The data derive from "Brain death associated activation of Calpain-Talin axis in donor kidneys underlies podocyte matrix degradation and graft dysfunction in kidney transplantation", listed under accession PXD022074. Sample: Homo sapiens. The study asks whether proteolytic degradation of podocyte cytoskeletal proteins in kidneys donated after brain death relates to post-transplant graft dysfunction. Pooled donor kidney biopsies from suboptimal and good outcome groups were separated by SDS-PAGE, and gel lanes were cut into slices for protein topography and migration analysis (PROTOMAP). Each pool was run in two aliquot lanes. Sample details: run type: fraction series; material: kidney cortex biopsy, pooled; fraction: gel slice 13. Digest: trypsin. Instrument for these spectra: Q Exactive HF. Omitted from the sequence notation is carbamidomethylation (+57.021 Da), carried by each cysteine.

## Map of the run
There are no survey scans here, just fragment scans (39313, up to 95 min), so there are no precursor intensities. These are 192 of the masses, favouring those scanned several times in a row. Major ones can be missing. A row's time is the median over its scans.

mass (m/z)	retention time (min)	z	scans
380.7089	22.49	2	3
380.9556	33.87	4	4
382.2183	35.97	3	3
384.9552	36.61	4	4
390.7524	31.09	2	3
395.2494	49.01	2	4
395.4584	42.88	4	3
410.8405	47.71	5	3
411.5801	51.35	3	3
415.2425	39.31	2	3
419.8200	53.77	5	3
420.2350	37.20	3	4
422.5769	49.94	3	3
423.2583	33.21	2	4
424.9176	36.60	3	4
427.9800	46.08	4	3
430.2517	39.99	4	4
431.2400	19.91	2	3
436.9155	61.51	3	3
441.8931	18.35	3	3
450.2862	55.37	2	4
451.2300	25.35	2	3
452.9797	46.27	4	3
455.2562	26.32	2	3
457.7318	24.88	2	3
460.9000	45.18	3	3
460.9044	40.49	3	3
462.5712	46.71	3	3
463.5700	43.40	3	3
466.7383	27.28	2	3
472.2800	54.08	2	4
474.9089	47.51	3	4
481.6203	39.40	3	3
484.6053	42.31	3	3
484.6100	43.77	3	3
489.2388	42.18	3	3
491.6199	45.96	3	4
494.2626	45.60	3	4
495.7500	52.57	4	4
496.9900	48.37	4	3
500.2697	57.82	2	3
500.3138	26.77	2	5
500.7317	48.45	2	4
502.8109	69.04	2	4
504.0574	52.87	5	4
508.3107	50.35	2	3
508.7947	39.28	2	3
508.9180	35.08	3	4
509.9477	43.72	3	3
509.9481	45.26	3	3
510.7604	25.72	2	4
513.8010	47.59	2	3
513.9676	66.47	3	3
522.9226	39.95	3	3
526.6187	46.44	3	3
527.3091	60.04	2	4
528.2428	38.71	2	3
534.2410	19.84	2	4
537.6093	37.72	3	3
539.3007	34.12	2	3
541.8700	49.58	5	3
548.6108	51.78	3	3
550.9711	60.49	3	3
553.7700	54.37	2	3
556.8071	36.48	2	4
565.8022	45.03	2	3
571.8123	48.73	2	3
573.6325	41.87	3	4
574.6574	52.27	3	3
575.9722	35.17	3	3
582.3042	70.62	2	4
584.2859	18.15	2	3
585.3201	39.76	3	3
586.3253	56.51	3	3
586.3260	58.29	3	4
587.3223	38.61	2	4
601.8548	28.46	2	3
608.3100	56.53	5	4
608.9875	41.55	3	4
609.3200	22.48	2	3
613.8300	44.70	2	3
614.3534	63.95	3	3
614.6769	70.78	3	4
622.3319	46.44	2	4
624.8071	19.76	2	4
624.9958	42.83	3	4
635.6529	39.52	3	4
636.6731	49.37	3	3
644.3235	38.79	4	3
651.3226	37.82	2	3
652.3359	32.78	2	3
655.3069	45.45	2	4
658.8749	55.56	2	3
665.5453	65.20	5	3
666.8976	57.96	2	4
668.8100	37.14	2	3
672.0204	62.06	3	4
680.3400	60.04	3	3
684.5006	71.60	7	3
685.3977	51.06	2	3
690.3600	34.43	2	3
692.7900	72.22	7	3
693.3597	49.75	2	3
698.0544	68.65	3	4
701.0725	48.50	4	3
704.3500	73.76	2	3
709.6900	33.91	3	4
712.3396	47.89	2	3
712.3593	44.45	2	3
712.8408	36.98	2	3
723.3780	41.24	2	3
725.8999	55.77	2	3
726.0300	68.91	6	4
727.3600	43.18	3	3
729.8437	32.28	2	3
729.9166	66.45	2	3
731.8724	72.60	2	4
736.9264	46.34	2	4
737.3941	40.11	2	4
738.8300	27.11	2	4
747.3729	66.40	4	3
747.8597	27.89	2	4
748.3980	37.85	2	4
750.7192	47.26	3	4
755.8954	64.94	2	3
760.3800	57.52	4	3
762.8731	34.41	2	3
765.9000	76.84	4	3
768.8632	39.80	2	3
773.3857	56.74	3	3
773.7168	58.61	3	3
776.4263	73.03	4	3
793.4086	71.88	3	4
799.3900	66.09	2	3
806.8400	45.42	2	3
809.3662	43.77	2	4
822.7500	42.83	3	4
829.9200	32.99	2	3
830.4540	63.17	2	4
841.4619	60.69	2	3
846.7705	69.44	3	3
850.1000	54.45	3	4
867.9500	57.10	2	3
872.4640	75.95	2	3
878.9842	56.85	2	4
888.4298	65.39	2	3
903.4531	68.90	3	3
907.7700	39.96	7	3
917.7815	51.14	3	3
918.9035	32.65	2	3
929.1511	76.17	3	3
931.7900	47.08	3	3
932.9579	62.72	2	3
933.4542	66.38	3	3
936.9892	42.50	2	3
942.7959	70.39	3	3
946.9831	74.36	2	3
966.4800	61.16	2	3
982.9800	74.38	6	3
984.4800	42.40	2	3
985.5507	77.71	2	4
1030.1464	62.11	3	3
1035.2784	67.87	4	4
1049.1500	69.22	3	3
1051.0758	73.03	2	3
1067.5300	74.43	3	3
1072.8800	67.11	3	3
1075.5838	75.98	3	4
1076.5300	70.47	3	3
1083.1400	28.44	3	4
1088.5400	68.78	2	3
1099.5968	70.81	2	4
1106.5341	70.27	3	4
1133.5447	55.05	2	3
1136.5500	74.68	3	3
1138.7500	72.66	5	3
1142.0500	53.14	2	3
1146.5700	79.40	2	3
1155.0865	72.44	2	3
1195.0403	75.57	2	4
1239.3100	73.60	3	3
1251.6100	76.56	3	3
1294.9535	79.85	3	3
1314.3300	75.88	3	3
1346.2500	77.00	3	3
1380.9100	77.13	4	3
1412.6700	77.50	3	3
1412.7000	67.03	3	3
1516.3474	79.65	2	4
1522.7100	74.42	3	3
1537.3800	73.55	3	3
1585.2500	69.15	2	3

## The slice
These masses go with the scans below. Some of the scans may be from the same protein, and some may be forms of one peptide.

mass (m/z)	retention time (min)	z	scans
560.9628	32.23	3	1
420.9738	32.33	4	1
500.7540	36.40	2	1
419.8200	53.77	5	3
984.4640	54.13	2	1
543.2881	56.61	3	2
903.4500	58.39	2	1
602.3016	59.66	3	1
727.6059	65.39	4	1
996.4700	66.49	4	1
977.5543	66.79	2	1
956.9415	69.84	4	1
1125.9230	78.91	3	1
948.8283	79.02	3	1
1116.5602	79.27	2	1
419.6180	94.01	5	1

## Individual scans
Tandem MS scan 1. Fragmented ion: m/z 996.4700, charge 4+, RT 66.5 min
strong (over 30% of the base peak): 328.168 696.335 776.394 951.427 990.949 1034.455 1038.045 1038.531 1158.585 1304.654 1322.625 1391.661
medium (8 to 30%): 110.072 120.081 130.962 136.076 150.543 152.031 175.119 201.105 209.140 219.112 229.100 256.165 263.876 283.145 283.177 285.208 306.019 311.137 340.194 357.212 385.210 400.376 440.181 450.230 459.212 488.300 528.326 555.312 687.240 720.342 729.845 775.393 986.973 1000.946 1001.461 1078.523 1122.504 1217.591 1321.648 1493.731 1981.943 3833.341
Ions assigned:
- immonium H, 110.072
- immonium F, 120.081
- immonium Y, 136.076
- y1, 175.119
- b2-H2O, 201.105
- b2, 219.112
- internal VPM, 328.168
- y4, 488.300
- y12^2+, 696.335
- b14-H2O^2+, 720.342
- b18^2+, 951.427
- y17^2+, 990.949
- b19^2+, 1000.946
- y26^3+, 1001.461
- y9, 1034.455
- b11, 1078.523
- y12, 1391.661
Hits: {"AFITHAGSHGVYESICNGVPMVMMPLFGDQMDNAKR picked at isotope +2": "85%"}
Source protein: UDP-glucuronosyltransferase 1A9 (UGT1A9, O60656) (or a close relative)

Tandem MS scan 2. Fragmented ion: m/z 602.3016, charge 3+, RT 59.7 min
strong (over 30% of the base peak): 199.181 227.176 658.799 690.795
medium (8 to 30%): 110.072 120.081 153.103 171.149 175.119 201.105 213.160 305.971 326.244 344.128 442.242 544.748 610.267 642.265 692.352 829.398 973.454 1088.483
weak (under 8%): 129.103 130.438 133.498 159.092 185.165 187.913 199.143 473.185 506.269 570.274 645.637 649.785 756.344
Ions assigned:
- immonium H, 110.072
- immonium F, 120.081
- immonium W, 159.092
- internal VV-CO, 171.149
- y1, 175.119
- internal LV-CO, 185.165
- internal VV, 199.143
- a2, 199.181
- internal LV, 213.160
- b2, 227.176
- b3, 326.244
- internal PMD, 344.128
- y4-CH4SO, 506.269
- y4, 570.274
- y10-CH4SO^2+, 610.267
- y10^2+, 642.265
- y11-CH4SO^2+, 658.799
- y11^2+, 690.795
- y5-CH4SO, 692.352
- y5, 756.344
- y9-CH4SO, 1088.483
Hits: {"LLVVPMDGSHWFTM(+15.99)R": "98%"}
Source protein: UDP-glucuronosyltransferase 1A9 (UGT1A9, O60656)

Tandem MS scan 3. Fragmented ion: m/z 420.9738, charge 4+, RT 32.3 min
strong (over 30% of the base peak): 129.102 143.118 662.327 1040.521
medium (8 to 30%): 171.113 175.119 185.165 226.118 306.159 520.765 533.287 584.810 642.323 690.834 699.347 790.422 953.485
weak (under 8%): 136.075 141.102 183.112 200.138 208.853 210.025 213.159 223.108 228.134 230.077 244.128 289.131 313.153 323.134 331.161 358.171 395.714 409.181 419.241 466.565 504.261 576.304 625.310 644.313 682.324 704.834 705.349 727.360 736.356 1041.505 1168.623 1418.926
Ions assigned:
- immonium Y, 136.075
- a2, 143.118
- b2, 171.113
- y1, 175.119
- internal VI-CO, 185.165
- internal IN-CO, 200.138
- internal VI, 213.159
- internal IN, 228.134
- internal ND, 230.077
- internal DK, 244.128
- y2-NH3, 289.131
- y2, 306.159
- internal DKS-H2O, 313.153
- internal DKS, 331.161
- internal NDK, 358.171
- y6^2+, 395.714
- y3, 419.241
- y11^3+, 466.565
- y12^3+, 504.261
- y8^2+, 520.765
- y4, 533.287
- y9^2+, 584.810
- y10^2+, 642.323
- y5-H2O, 644.313
- y5, 662.327
- y11-NH3^2+, 690.834
- y11^2+, 699.347
- y6, 790.422
- y7, 953.485
- y8, 1040.521
- y9, 1168.623
Hits: {"AVINDKSYKENIMR": "99%"}
Source protein: UDP-glucuronosyltransferase 1A9 (UGT1A9, O60656) (or a close relative)

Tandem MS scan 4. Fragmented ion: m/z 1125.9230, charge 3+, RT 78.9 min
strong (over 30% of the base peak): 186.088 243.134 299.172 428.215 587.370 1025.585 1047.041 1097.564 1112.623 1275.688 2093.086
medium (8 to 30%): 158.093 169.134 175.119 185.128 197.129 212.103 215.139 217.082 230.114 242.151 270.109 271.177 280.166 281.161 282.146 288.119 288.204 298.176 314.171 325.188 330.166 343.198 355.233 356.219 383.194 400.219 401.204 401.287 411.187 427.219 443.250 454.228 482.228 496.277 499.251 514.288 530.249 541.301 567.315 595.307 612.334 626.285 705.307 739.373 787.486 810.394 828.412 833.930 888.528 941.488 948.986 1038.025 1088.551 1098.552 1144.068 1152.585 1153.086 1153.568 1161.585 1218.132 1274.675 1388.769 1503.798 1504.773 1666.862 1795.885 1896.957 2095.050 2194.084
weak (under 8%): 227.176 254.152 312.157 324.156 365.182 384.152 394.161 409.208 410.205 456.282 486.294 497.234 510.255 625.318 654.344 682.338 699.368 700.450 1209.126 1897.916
Ions assigned:
- a2, 158.093
- internal PV-CO, 169.134
- y1, 175.119
- internal AL, 185.128
- b2, 186.088
- internal PV, 197.129
- internal QT-H2O, 212.103
- internal LE-CO, 215.139
- internal SE, 217.082
- internal IL, 227.176
- internal QT, 230.114
- internal LQ, 242.151
- internal LE, 243.134
- internal ASE-H2O, 270.109
- a3, 271.177
- internal TPV-H2O, 280.166
- b3-H2O, 281.161
- b3-NH3, 282.146
- internal ASE, 288.119
- y2, 288.204
- internal TPV, 298.176
- b3, 299.172
- internal SEI-H2O, 312.157
- internal ALE, 314.171
- internal LQT-H2O, 325.188
- internal SEI, 330.166
- internal LQT, 343.198
- internal ILQ, 355.233
- internal LEI, 356.219
- internal TEY, 394.161
- a4, 400.219
- internal EIAS, 401.204
- y3, 401.287
- b4-H2O, 410.205
- b4-NH3, 411.187
- internal PVTE, 427.219
- b4, 428.215
- internal SEIL, 443.250
- internal ILQT, 456.282
- b5, 541.301
- y4, 587.370
- b6-NH3, 595.307
- b6, 612.334
- b7-NH3, 682.338
- b7, 699.368
- y5, 700.450
- internal PVTEYD, 705.307
- y6, 787.486
- b8-H2O, 810.394
- b8, 828.412
- y13^2+, 833.930
- y7, 888.528
- b9, 941.488
- y15^2+, 948.986
- y8, 1025.585
- y17-H2O^2+, 1038.025
- y17^2+, 1047.041
- y18-H2O^2+, 1088.551
- y18^2+, 1097.564
- y9, 1112.623
- y19-H2O^2+, 1152.585
- y19-NH3^2+, 1153.086
- y19^2+, 1161.585
- y20-H2O^2+, 1209.126
- y20^2+, 1218.132
- y21^2+, 1274.675
- y10, 1275.688
- y11, 1388.769
- y12, 1503.798
- y13, 1666.862
- y14, 1795.885
- y15, 1896.957
- y17, 2093.086
Hits: {"NALEIASEILQTPVTEYDLYSHTSIWLLR": "99%"}
Source protein: UDP-glucuronosyltransferase 1A9 (UGT1A9, O60656)

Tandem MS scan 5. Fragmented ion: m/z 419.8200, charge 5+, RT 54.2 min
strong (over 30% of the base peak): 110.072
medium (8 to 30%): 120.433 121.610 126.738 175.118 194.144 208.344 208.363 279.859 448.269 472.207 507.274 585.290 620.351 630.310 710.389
Ions assigned:
- immonium H, 110.072
- y1, 175.118
- y3, 472.207
- b4, 507.274
- y4, 585.290
- b5, 620.351
- b10^2+, 630.310
Hits: {"VRNHIMHLEEHLLCHR picked at isotope +1": "90%"}
Source protein: UDP-glucuronosyltransferase 1A9 (UGT1A9, O60656)

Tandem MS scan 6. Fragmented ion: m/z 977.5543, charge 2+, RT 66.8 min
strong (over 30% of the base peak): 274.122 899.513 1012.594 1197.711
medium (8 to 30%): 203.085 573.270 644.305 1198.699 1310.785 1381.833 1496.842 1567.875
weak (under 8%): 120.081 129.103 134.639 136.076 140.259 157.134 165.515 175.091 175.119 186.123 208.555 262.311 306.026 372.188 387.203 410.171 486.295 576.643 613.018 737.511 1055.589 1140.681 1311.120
Ions assigned:
- a2, 175.091
- y1, 175.119
- internal GK, 186.123
- b2, 203.085
- b3, 274.122
- b4, 387.203
- b6, 573.270
- b7, 644.305
- y7, 899.513
- y8, 1012.594
- b11, 1055.589
- y9, 1140.681
- y10, 1197.711
- y11, 1310.785
- y12, 1381.833
- y13, 1496.842
- y14, 1567.875
Hits: {"AMAIADALGKIPQTVLWR": "99%"}
Source protein: UDP-glucuronosyltransferase 1A9 (UGT1A9, O60656) (or a close relative)

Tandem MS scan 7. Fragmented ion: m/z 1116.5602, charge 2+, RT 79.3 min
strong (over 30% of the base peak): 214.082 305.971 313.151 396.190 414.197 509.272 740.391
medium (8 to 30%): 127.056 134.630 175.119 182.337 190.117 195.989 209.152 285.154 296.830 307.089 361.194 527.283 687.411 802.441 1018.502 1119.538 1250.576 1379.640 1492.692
Ions assigned:
- b3, 214.082
- a4, 285.154
- b4, 313.151
- b5-H2O, 396.190
- b5, 414.197
- b6-H2O, 509.272
- b6, 527.283
- y6, 687.411
- b8, 740.391
- y7, 802.441
- y9, 1018.502
- y10, 1119.538
- y11, 1250.576
- y12, 1379.640
- y13, 1492.692
Hits: {"(+27.99)-GAGVTLNVLEMTSEDLENALK": "90%"}
Source protein: UDP-glucuronosyltransferase 1A9 (UGT1A9, O60656) (or a close relative)

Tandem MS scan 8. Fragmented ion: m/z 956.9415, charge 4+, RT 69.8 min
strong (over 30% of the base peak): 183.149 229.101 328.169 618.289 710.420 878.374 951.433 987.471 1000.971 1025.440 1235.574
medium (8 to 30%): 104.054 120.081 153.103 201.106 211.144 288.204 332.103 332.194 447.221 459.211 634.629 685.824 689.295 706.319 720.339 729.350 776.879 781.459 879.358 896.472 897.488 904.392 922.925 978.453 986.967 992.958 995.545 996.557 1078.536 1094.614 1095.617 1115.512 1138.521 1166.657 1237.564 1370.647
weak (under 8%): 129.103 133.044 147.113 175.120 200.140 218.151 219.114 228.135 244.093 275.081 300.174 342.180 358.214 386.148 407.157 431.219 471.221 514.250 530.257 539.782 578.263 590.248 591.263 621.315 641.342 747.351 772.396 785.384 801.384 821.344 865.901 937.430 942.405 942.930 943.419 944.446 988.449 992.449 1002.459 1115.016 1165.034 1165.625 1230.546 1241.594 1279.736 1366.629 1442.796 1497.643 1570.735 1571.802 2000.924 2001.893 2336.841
Ions assigned:
- immonium M, 104.054
- immonium F, 120.081
- y1-H2O, 129.103
- immonium C(cam), 133.044
- y1, 147.113
- internal PL-CO, 183.149
- y2-H2O, 200.140
- b2-H2O, 201.106
- internal PL, 211.144
- y2, 218.151
- b2, 219.114
- internal PM, 229.101
- internal DQ, 244.093
- internal CN, 275.081
- internal VPM, 328.169
- internal CNG, 332.103
- b3, 332.194
- internal PLF, 358.214
- y4, 447.221
- internal PMVM, 459.211
- b11^2+, 539.782
- y5, 578.263
- internal PMVMM, 590.248
- y11^2+, 618.289
- b12^2+, 621.315
- b18^3+, 634.629
- b6, 641.342
- b13^2+, 685.824
- y6-NH3, 689.295
- y6, 706.319
- b14-H2O^2+, 720.339
- b14^2+, 729.350
- b15-H2O^2+, 776.879
- b8, 785.384
- y7, 821.344
- b16^2+, 865.901
- y8, 878.374
- y16-NH3^2+, 904.392
- b17^2+, 922.925
- b18-NH3^2+, 942.930
- b18^2+, 951.433
- b19-NH3^2+, 992.449
- b19-NH3^2+ iso1, 992.958
- b19^2+, 1000.971
- y9, 1025.440
- b11, 1078.536
- b21^2+, 1115.016
- y10, 1138.521
- y11, 1235.574
- b12, 1241.594
- y12, 1366.629
- b13, 1370.647
- y13, 1497.643
- b15, 1570.735
- b19, 2000.924
Hits: {"AFITHAGSHGVYESICNGVPMVMMPLFGDQMDNAK": "99%"}
Source protein: UDP-glucuronosyltransferase 1A9 (UGT1A9, O60656) (or a close relative)

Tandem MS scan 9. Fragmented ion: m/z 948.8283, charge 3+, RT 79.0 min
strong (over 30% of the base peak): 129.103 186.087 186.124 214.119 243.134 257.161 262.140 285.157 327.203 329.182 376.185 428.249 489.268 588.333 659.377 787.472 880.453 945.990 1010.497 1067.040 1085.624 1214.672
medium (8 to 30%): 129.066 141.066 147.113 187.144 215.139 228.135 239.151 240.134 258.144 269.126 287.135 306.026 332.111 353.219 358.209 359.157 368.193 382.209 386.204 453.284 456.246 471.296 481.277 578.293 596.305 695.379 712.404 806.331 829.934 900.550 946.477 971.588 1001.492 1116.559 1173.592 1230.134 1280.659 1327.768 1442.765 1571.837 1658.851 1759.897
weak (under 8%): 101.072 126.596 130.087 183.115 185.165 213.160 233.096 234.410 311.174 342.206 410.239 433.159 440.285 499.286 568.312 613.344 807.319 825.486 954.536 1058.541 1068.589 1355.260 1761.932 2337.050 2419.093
Ions assigned:
- a2, 101.072
- b2, 129.066
- y1-H2O, 129.103
- y1-NH3, 130.087
- y1, 147.113
- internal VL-CO, 185.165
- b3, 186.087
- internal NV-CO, 186.124
- internal TL-CO, 187.144
- internal VL, 213.160
- internal NV, 214.119
- internal TL, 215.139
- internal LN, 228.135
- internal MT, 233.096
- internal GVT-H2O, 240.134
- internal LE, 243.134
- a4, 257.161
- internal GVT, 258.144
- y2, 262.140
- b4, 285.157
- internal TLN-H2O, 311.174
- internal LNV, 327.203
- internal TLN, 329.182
- internal SED, 332.111
- a5, 358.209
- y3-NH3, 359.157
- b5-H2O, 368.193
- y3, 376.185
- b5, 386.204
- internal VTLN, 428.249
- internal TSED, 433.159
- internal LNVL, 440.285
- internal NVLE, 456.246
- b6-H2O, 481.277
- y4, 489.268
- b6, 499.286
- y5, 588.333
- b7-NH3, 596.305
- y6, 659.377
- b8-NH3, 695.379
- b8, 712.404
- y7, 787.472
- b9, 825.486
- y15^2+, 829.934
- y16^2+, 880.453
- y8, 900.550
- y17^2+, 945.990
- b10, 954.536
- y9, 971.588
- y18-H2O^2+, 1001.492
- y18^2+, 1010.497
- y19-NH3^2+, 1058.541
- y19^2+, 1067.040
- y10-NH3, 1068.589
- y10, 1085.624
- y20^2+, 1116.559
- y21^2+, 1173.592
- y11, 1214.672
- y22^2+, 1230.134
- y23^2+, 1280.659
- y12, 1327.768
- y13, 1442.765
- y14, 1571.837
- y15, 1658.851
- y16, 1759.897
Hits: {"GAGVTLNVLEMTSEDLENALKAVINDK": "99%"}
Source protein: UDP-glucuronosyltransferase 1A9 (UGT1A9, O60656) (or a close relative)

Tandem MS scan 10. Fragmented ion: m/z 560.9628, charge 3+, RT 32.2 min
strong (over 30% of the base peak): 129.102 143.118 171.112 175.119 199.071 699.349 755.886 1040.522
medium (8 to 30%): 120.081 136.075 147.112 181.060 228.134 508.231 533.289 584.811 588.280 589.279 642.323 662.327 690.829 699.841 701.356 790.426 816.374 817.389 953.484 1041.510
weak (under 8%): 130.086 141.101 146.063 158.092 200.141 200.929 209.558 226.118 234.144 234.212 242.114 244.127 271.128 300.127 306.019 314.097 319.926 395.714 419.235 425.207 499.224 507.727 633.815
Same neutral mass as scan 3, in a different charge state and at about the same time. The peaks in common include scan 3's y5, y6, y6^2+, y7, y8, y9^2+, y10^2+ and y11^2+.
Ions assigned:
- immonium Y, 136.075
- a2, 143.118
- y1-NH3, 158.092
- b2, 171.112
- y1, 175.119
- internal IN-CO, 200.141
- internal IN, 228.134
- internal DK, 244.127
- y6^2+, 395.714
- y4, 533.289
- y9^2+, 584.811
- y10-NH3^2+, 633.815
- y10^2+, 642.323
- y5, 662.327
- y11-NH3^2+, 690.829
- y11^2+, 699.349
- y12^2+, 755.886
- y6, 790.426
- y7, 953.484
- y8, 1040.522
Hits: {"AVINDKSYKENIMR": "99%"}
Source protein: UDP-glucuronosyltransferase 1A9 (UGT1A9, O60656) (or a close relative)

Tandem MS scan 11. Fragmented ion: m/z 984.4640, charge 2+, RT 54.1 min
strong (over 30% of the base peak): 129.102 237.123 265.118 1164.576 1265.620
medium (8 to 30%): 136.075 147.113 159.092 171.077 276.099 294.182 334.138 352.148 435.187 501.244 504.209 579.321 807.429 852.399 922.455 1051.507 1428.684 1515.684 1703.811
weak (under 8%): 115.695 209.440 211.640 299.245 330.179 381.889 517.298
Ions assigned:
- y1-H2O, 129.102
- immonium Y, 136.075
- y1, 147.113
- a2, 237.123
- b2, 265.118
- y2, 294.182
- b3-H2O, 334.138
- b3, 352.148
- b4-H2O, 435.187
- y4, 579.321
- y6, 807.429
- y14^2+, 852.399
- y7, 922.455
- y8, 1051.507
- y9, 1164.576
- y10, 1265.620
- y11, 1428.684
- y14, 1703.811
Hits: {"TYSTSYTLEDLDREFK": "99%"}
Source protein: UDP-glucuronosyltransferase 1A9 (UGT1A9, O60656)

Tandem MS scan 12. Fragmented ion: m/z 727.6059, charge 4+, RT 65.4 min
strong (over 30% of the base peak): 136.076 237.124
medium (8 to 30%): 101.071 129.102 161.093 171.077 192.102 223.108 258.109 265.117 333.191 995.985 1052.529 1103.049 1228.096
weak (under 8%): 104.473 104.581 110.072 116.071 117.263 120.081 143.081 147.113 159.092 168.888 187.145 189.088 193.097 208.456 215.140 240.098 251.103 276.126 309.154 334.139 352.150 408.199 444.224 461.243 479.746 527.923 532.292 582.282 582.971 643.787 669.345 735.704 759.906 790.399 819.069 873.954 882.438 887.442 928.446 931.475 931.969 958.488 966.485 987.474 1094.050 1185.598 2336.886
Relative to scan 11, this peptide measures about 939.48 Da heavier. The peaks in common include scan 11's b2, b3 and y1.
Ions assigned:
- immonium Q, 101.071
- immonium H, 110.072
- immonium F, 120.081
- y1-H2O, 129.102
- immonium Y, 136.076
- y1, 147.113
- immonium W, 159.092
- internal ST-CO, 161.093
- internal ST-H2O, 171.077
- internal ST, 189.088
- internal YS-CO, 223.108
- a2, 237.124
- internal YS, 251.103
- b2, 265.117
- y2, 333.191
- b3-H2O, 334.139
- b3, 352.150
- internal AHAQ, 408.199
- y7^2+, 444.224
- y3, 461.243
- y8^2+, 479.746
- y4, 532.292
- y14^3+, 582.971
- y5, 669.345
- y18^3+, 735.704
- y12^2+, 759.906
- y20^3+, 819.069
- y14^2+, 873.954
- y7, 887.442
- y15^2+, 931.475
- y15^2+ iso1, 931.969
- y8, 958.488
- y16-NH3^2+, 987.474
- y16^2+, 995.985
- y17^2+, 1052.529
- y18-H2O^2+, 1094.050
- y18^2+, 1103.049
- y20^2+, 1228.096
Hits: {"TYSTSYTLEDLDREFKAFAHAQWK": "99%"}
Source protein: UDP-glucuronosyltransferase 1A9 (UGT1A9, O60656)

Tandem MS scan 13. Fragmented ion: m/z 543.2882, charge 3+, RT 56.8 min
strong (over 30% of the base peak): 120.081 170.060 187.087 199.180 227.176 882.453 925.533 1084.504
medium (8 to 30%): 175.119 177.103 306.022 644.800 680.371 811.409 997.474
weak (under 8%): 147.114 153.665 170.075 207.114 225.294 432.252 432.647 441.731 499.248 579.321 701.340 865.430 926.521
Ions assigned:
- immonium F, 120.081
- y1, 175.119
- a2, 199.180
- b2, 227.176
- y3, 432.252
- y7^2+, 441.731
- y8^2+, 499.248
- y4, 579.321
- y11^2+, 644.800
- y5, 680.371
- y12^2+, 701.340
- y6, 811.409
- y7-NH3, 865.430
- y7, 882.453
- y8, 997.474
- y9, 1084.504
Hits: {"LLLGFSDAMTFKER": "50%", "ILLGFSDAMTFKER": "50%"}
Source protein: UDP-glucuronosyltransferase 1A9 (UGT1A9, O60656) (or a close relative)

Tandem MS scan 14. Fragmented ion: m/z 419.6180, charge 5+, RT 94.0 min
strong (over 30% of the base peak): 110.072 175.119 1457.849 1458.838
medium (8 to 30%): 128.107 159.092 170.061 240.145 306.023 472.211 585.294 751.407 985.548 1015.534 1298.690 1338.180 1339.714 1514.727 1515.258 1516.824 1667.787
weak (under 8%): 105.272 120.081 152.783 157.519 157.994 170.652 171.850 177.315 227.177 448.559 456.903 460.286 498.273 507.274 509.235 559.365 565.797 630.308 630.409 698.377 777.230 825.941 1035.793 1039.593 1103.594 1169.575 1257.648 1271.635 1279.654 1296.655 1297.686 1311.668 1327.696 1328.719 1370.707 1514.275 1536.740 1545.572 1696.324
Ions assigned:
- immonium H, 110.072
- b2-NH3^2+, 120.081
- y1, 175.119
- y10^3+, 448.559
- y3, 472.211
- b4, 507.274
- internal HLEE, 509.235
- b9^2+, 565.797
- y4, 585.294
- y5, 698.377
- b6, 751.407
Hits: {"VRNHIMHLEEHLLCHR": "99%"}
Source protein: UDP-glucuronosyltransferase 1A9 (UGT1A9, O60656)

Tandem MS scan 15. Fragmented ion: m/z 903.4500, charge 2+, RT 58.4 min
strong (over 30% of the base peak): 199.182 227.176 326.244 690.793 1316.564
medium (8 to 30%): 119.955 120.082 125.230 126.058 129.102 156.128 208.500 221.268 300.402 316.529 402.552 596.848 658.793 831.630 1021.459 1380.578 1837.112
Ions assigned:
- immonium F, 120.082
- a2, 199.182
- b2, 227.176
- b3, 326.244
- y11-CH4SO^2+, 658.793
- y11^2+, 690.793
- y8, 1021.459
- y11, 1380.578
Hits: {"LLVVPM(+15.99)DGSHWFTMR picked at isotope +1": "85%"}
Source protein: UDP-glucuronosyltransferase 1A9 (UGT1A9, O60656)

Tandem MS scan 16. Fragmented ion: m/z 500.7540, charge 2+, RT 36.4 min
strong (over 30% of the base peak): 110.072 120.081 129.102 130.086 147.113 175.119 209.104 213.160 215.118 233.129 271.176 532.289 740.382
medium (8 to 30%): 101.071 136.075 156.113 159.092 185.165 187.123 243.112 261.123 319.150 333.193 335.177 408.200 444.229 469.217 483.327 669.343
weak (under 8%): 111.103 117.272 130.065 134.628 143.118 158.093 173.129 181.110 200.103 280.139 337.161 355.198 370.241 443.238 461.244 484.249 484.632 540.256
Compared with scan 12, this peptide measures about 1906.90 Da lighter. The peaks in common include scan 12's y1, y2, y3, y4, y5 and y7^2+.
Ions assigned:
- immonium Q, 101.071
- immonium H, 110.072
- immonium F, 120.081
- y1-H2O, 129.102
- y1-NH3, 130.086
- y1, 147.113
- immonium W, 159.092
- internal AQ, 200.103
- internal AH, 209.104
- a2, 233.129
- b2-H2O, 243.112
- b2, 261.123
- internal AHA, 280.139
- y2, 333.193
- y5^2+, 335.177
- internal HAQ, 337.161
- internal AHAQ, 408.200
- y3-H2O, 443.238
- y7^2+, 444.229
- y3, 461.244
- b4, 469.217
- y4, 532.289
- b5, 540.256
- y5, 669.343
- y6, 740.382
Hits: {"(+42.01)-AFAHAQWK": "85%"}
Source protein: UDP-glucuronosyltransferase 1A9 (UGT1A9, O60656)

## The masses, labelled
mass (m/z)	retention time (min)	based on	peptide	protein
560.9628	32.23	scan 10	AVINDKSYKENIMR	UGT1A9 (or a close relative)
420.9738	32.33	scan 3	AVINDKSYKENIMR	UGT1A9 (or a close relative)
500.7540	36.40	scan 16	(+42.01)-AFAHAQWK	UGT1A9
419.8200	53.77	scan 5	VRNHIMHLEEHLLCHR picked at isotope +1	UGT1A9
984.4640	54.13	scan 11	TYSTSYTLEDLDREFK	UGT1A9
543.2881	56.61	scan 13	LLLGFSDAMTFKER (I or L uncertain)	UGT1A9 (or a close relative)
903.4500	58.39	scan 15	LLVVPM(+15.99)DGSHWFTMR picked at isotope +1	UGT1A9
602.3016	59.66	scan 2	LLVVPMDGSHWFTM(+15.99)R	UGT1A9
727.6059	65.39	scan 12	TYSTSYTLEDLDREFKAFAHAQWK	UGT1A9
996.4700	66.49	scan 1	AFITHAGSHGVYESICNGVPMVMMPLFGDQMDNAKR picked at isotope +2	UGT1A9 (or a close relative)
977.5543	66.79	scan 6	AMAIADALGKIPQTVLWR	UGT1A9 (or a close relative)
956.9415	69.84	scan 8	AFITHAGSHGVYESICNGVPMVMMPLFGDQMDNAK	UGT1A9 (or a close relative)
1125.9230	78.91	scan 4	NALEIASEILQTPVTEYDLYSHTSIWLLR	UGT1A9
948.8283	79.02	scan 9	GAGVTLNVLEMTSEDLENALKAVINDK	UGT1A9 (or a close relative)
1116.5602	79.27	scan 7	(+27.99)-GAGVTLNVLEMTSEDLENALK	UGT1A9 (or a close relative)
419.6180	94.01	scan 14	VRNHIMHLEEHLLCHR	UGT1A9

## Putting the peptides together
- Scans 1, 2, 3, 4, 5, 6, 7, 8, 9, 10, 11, 12, 13, 14, 15 and 16: 13 peptides of UDP-glucuronosyltransferase 1A9 (UGT1A9, O60656). These scans cover residues 28-42, 76-99, 193-222, 226-254, 316-333, 365-400 and 405-439 of its 530 residues. 7 of the peptides could also come from a close relative.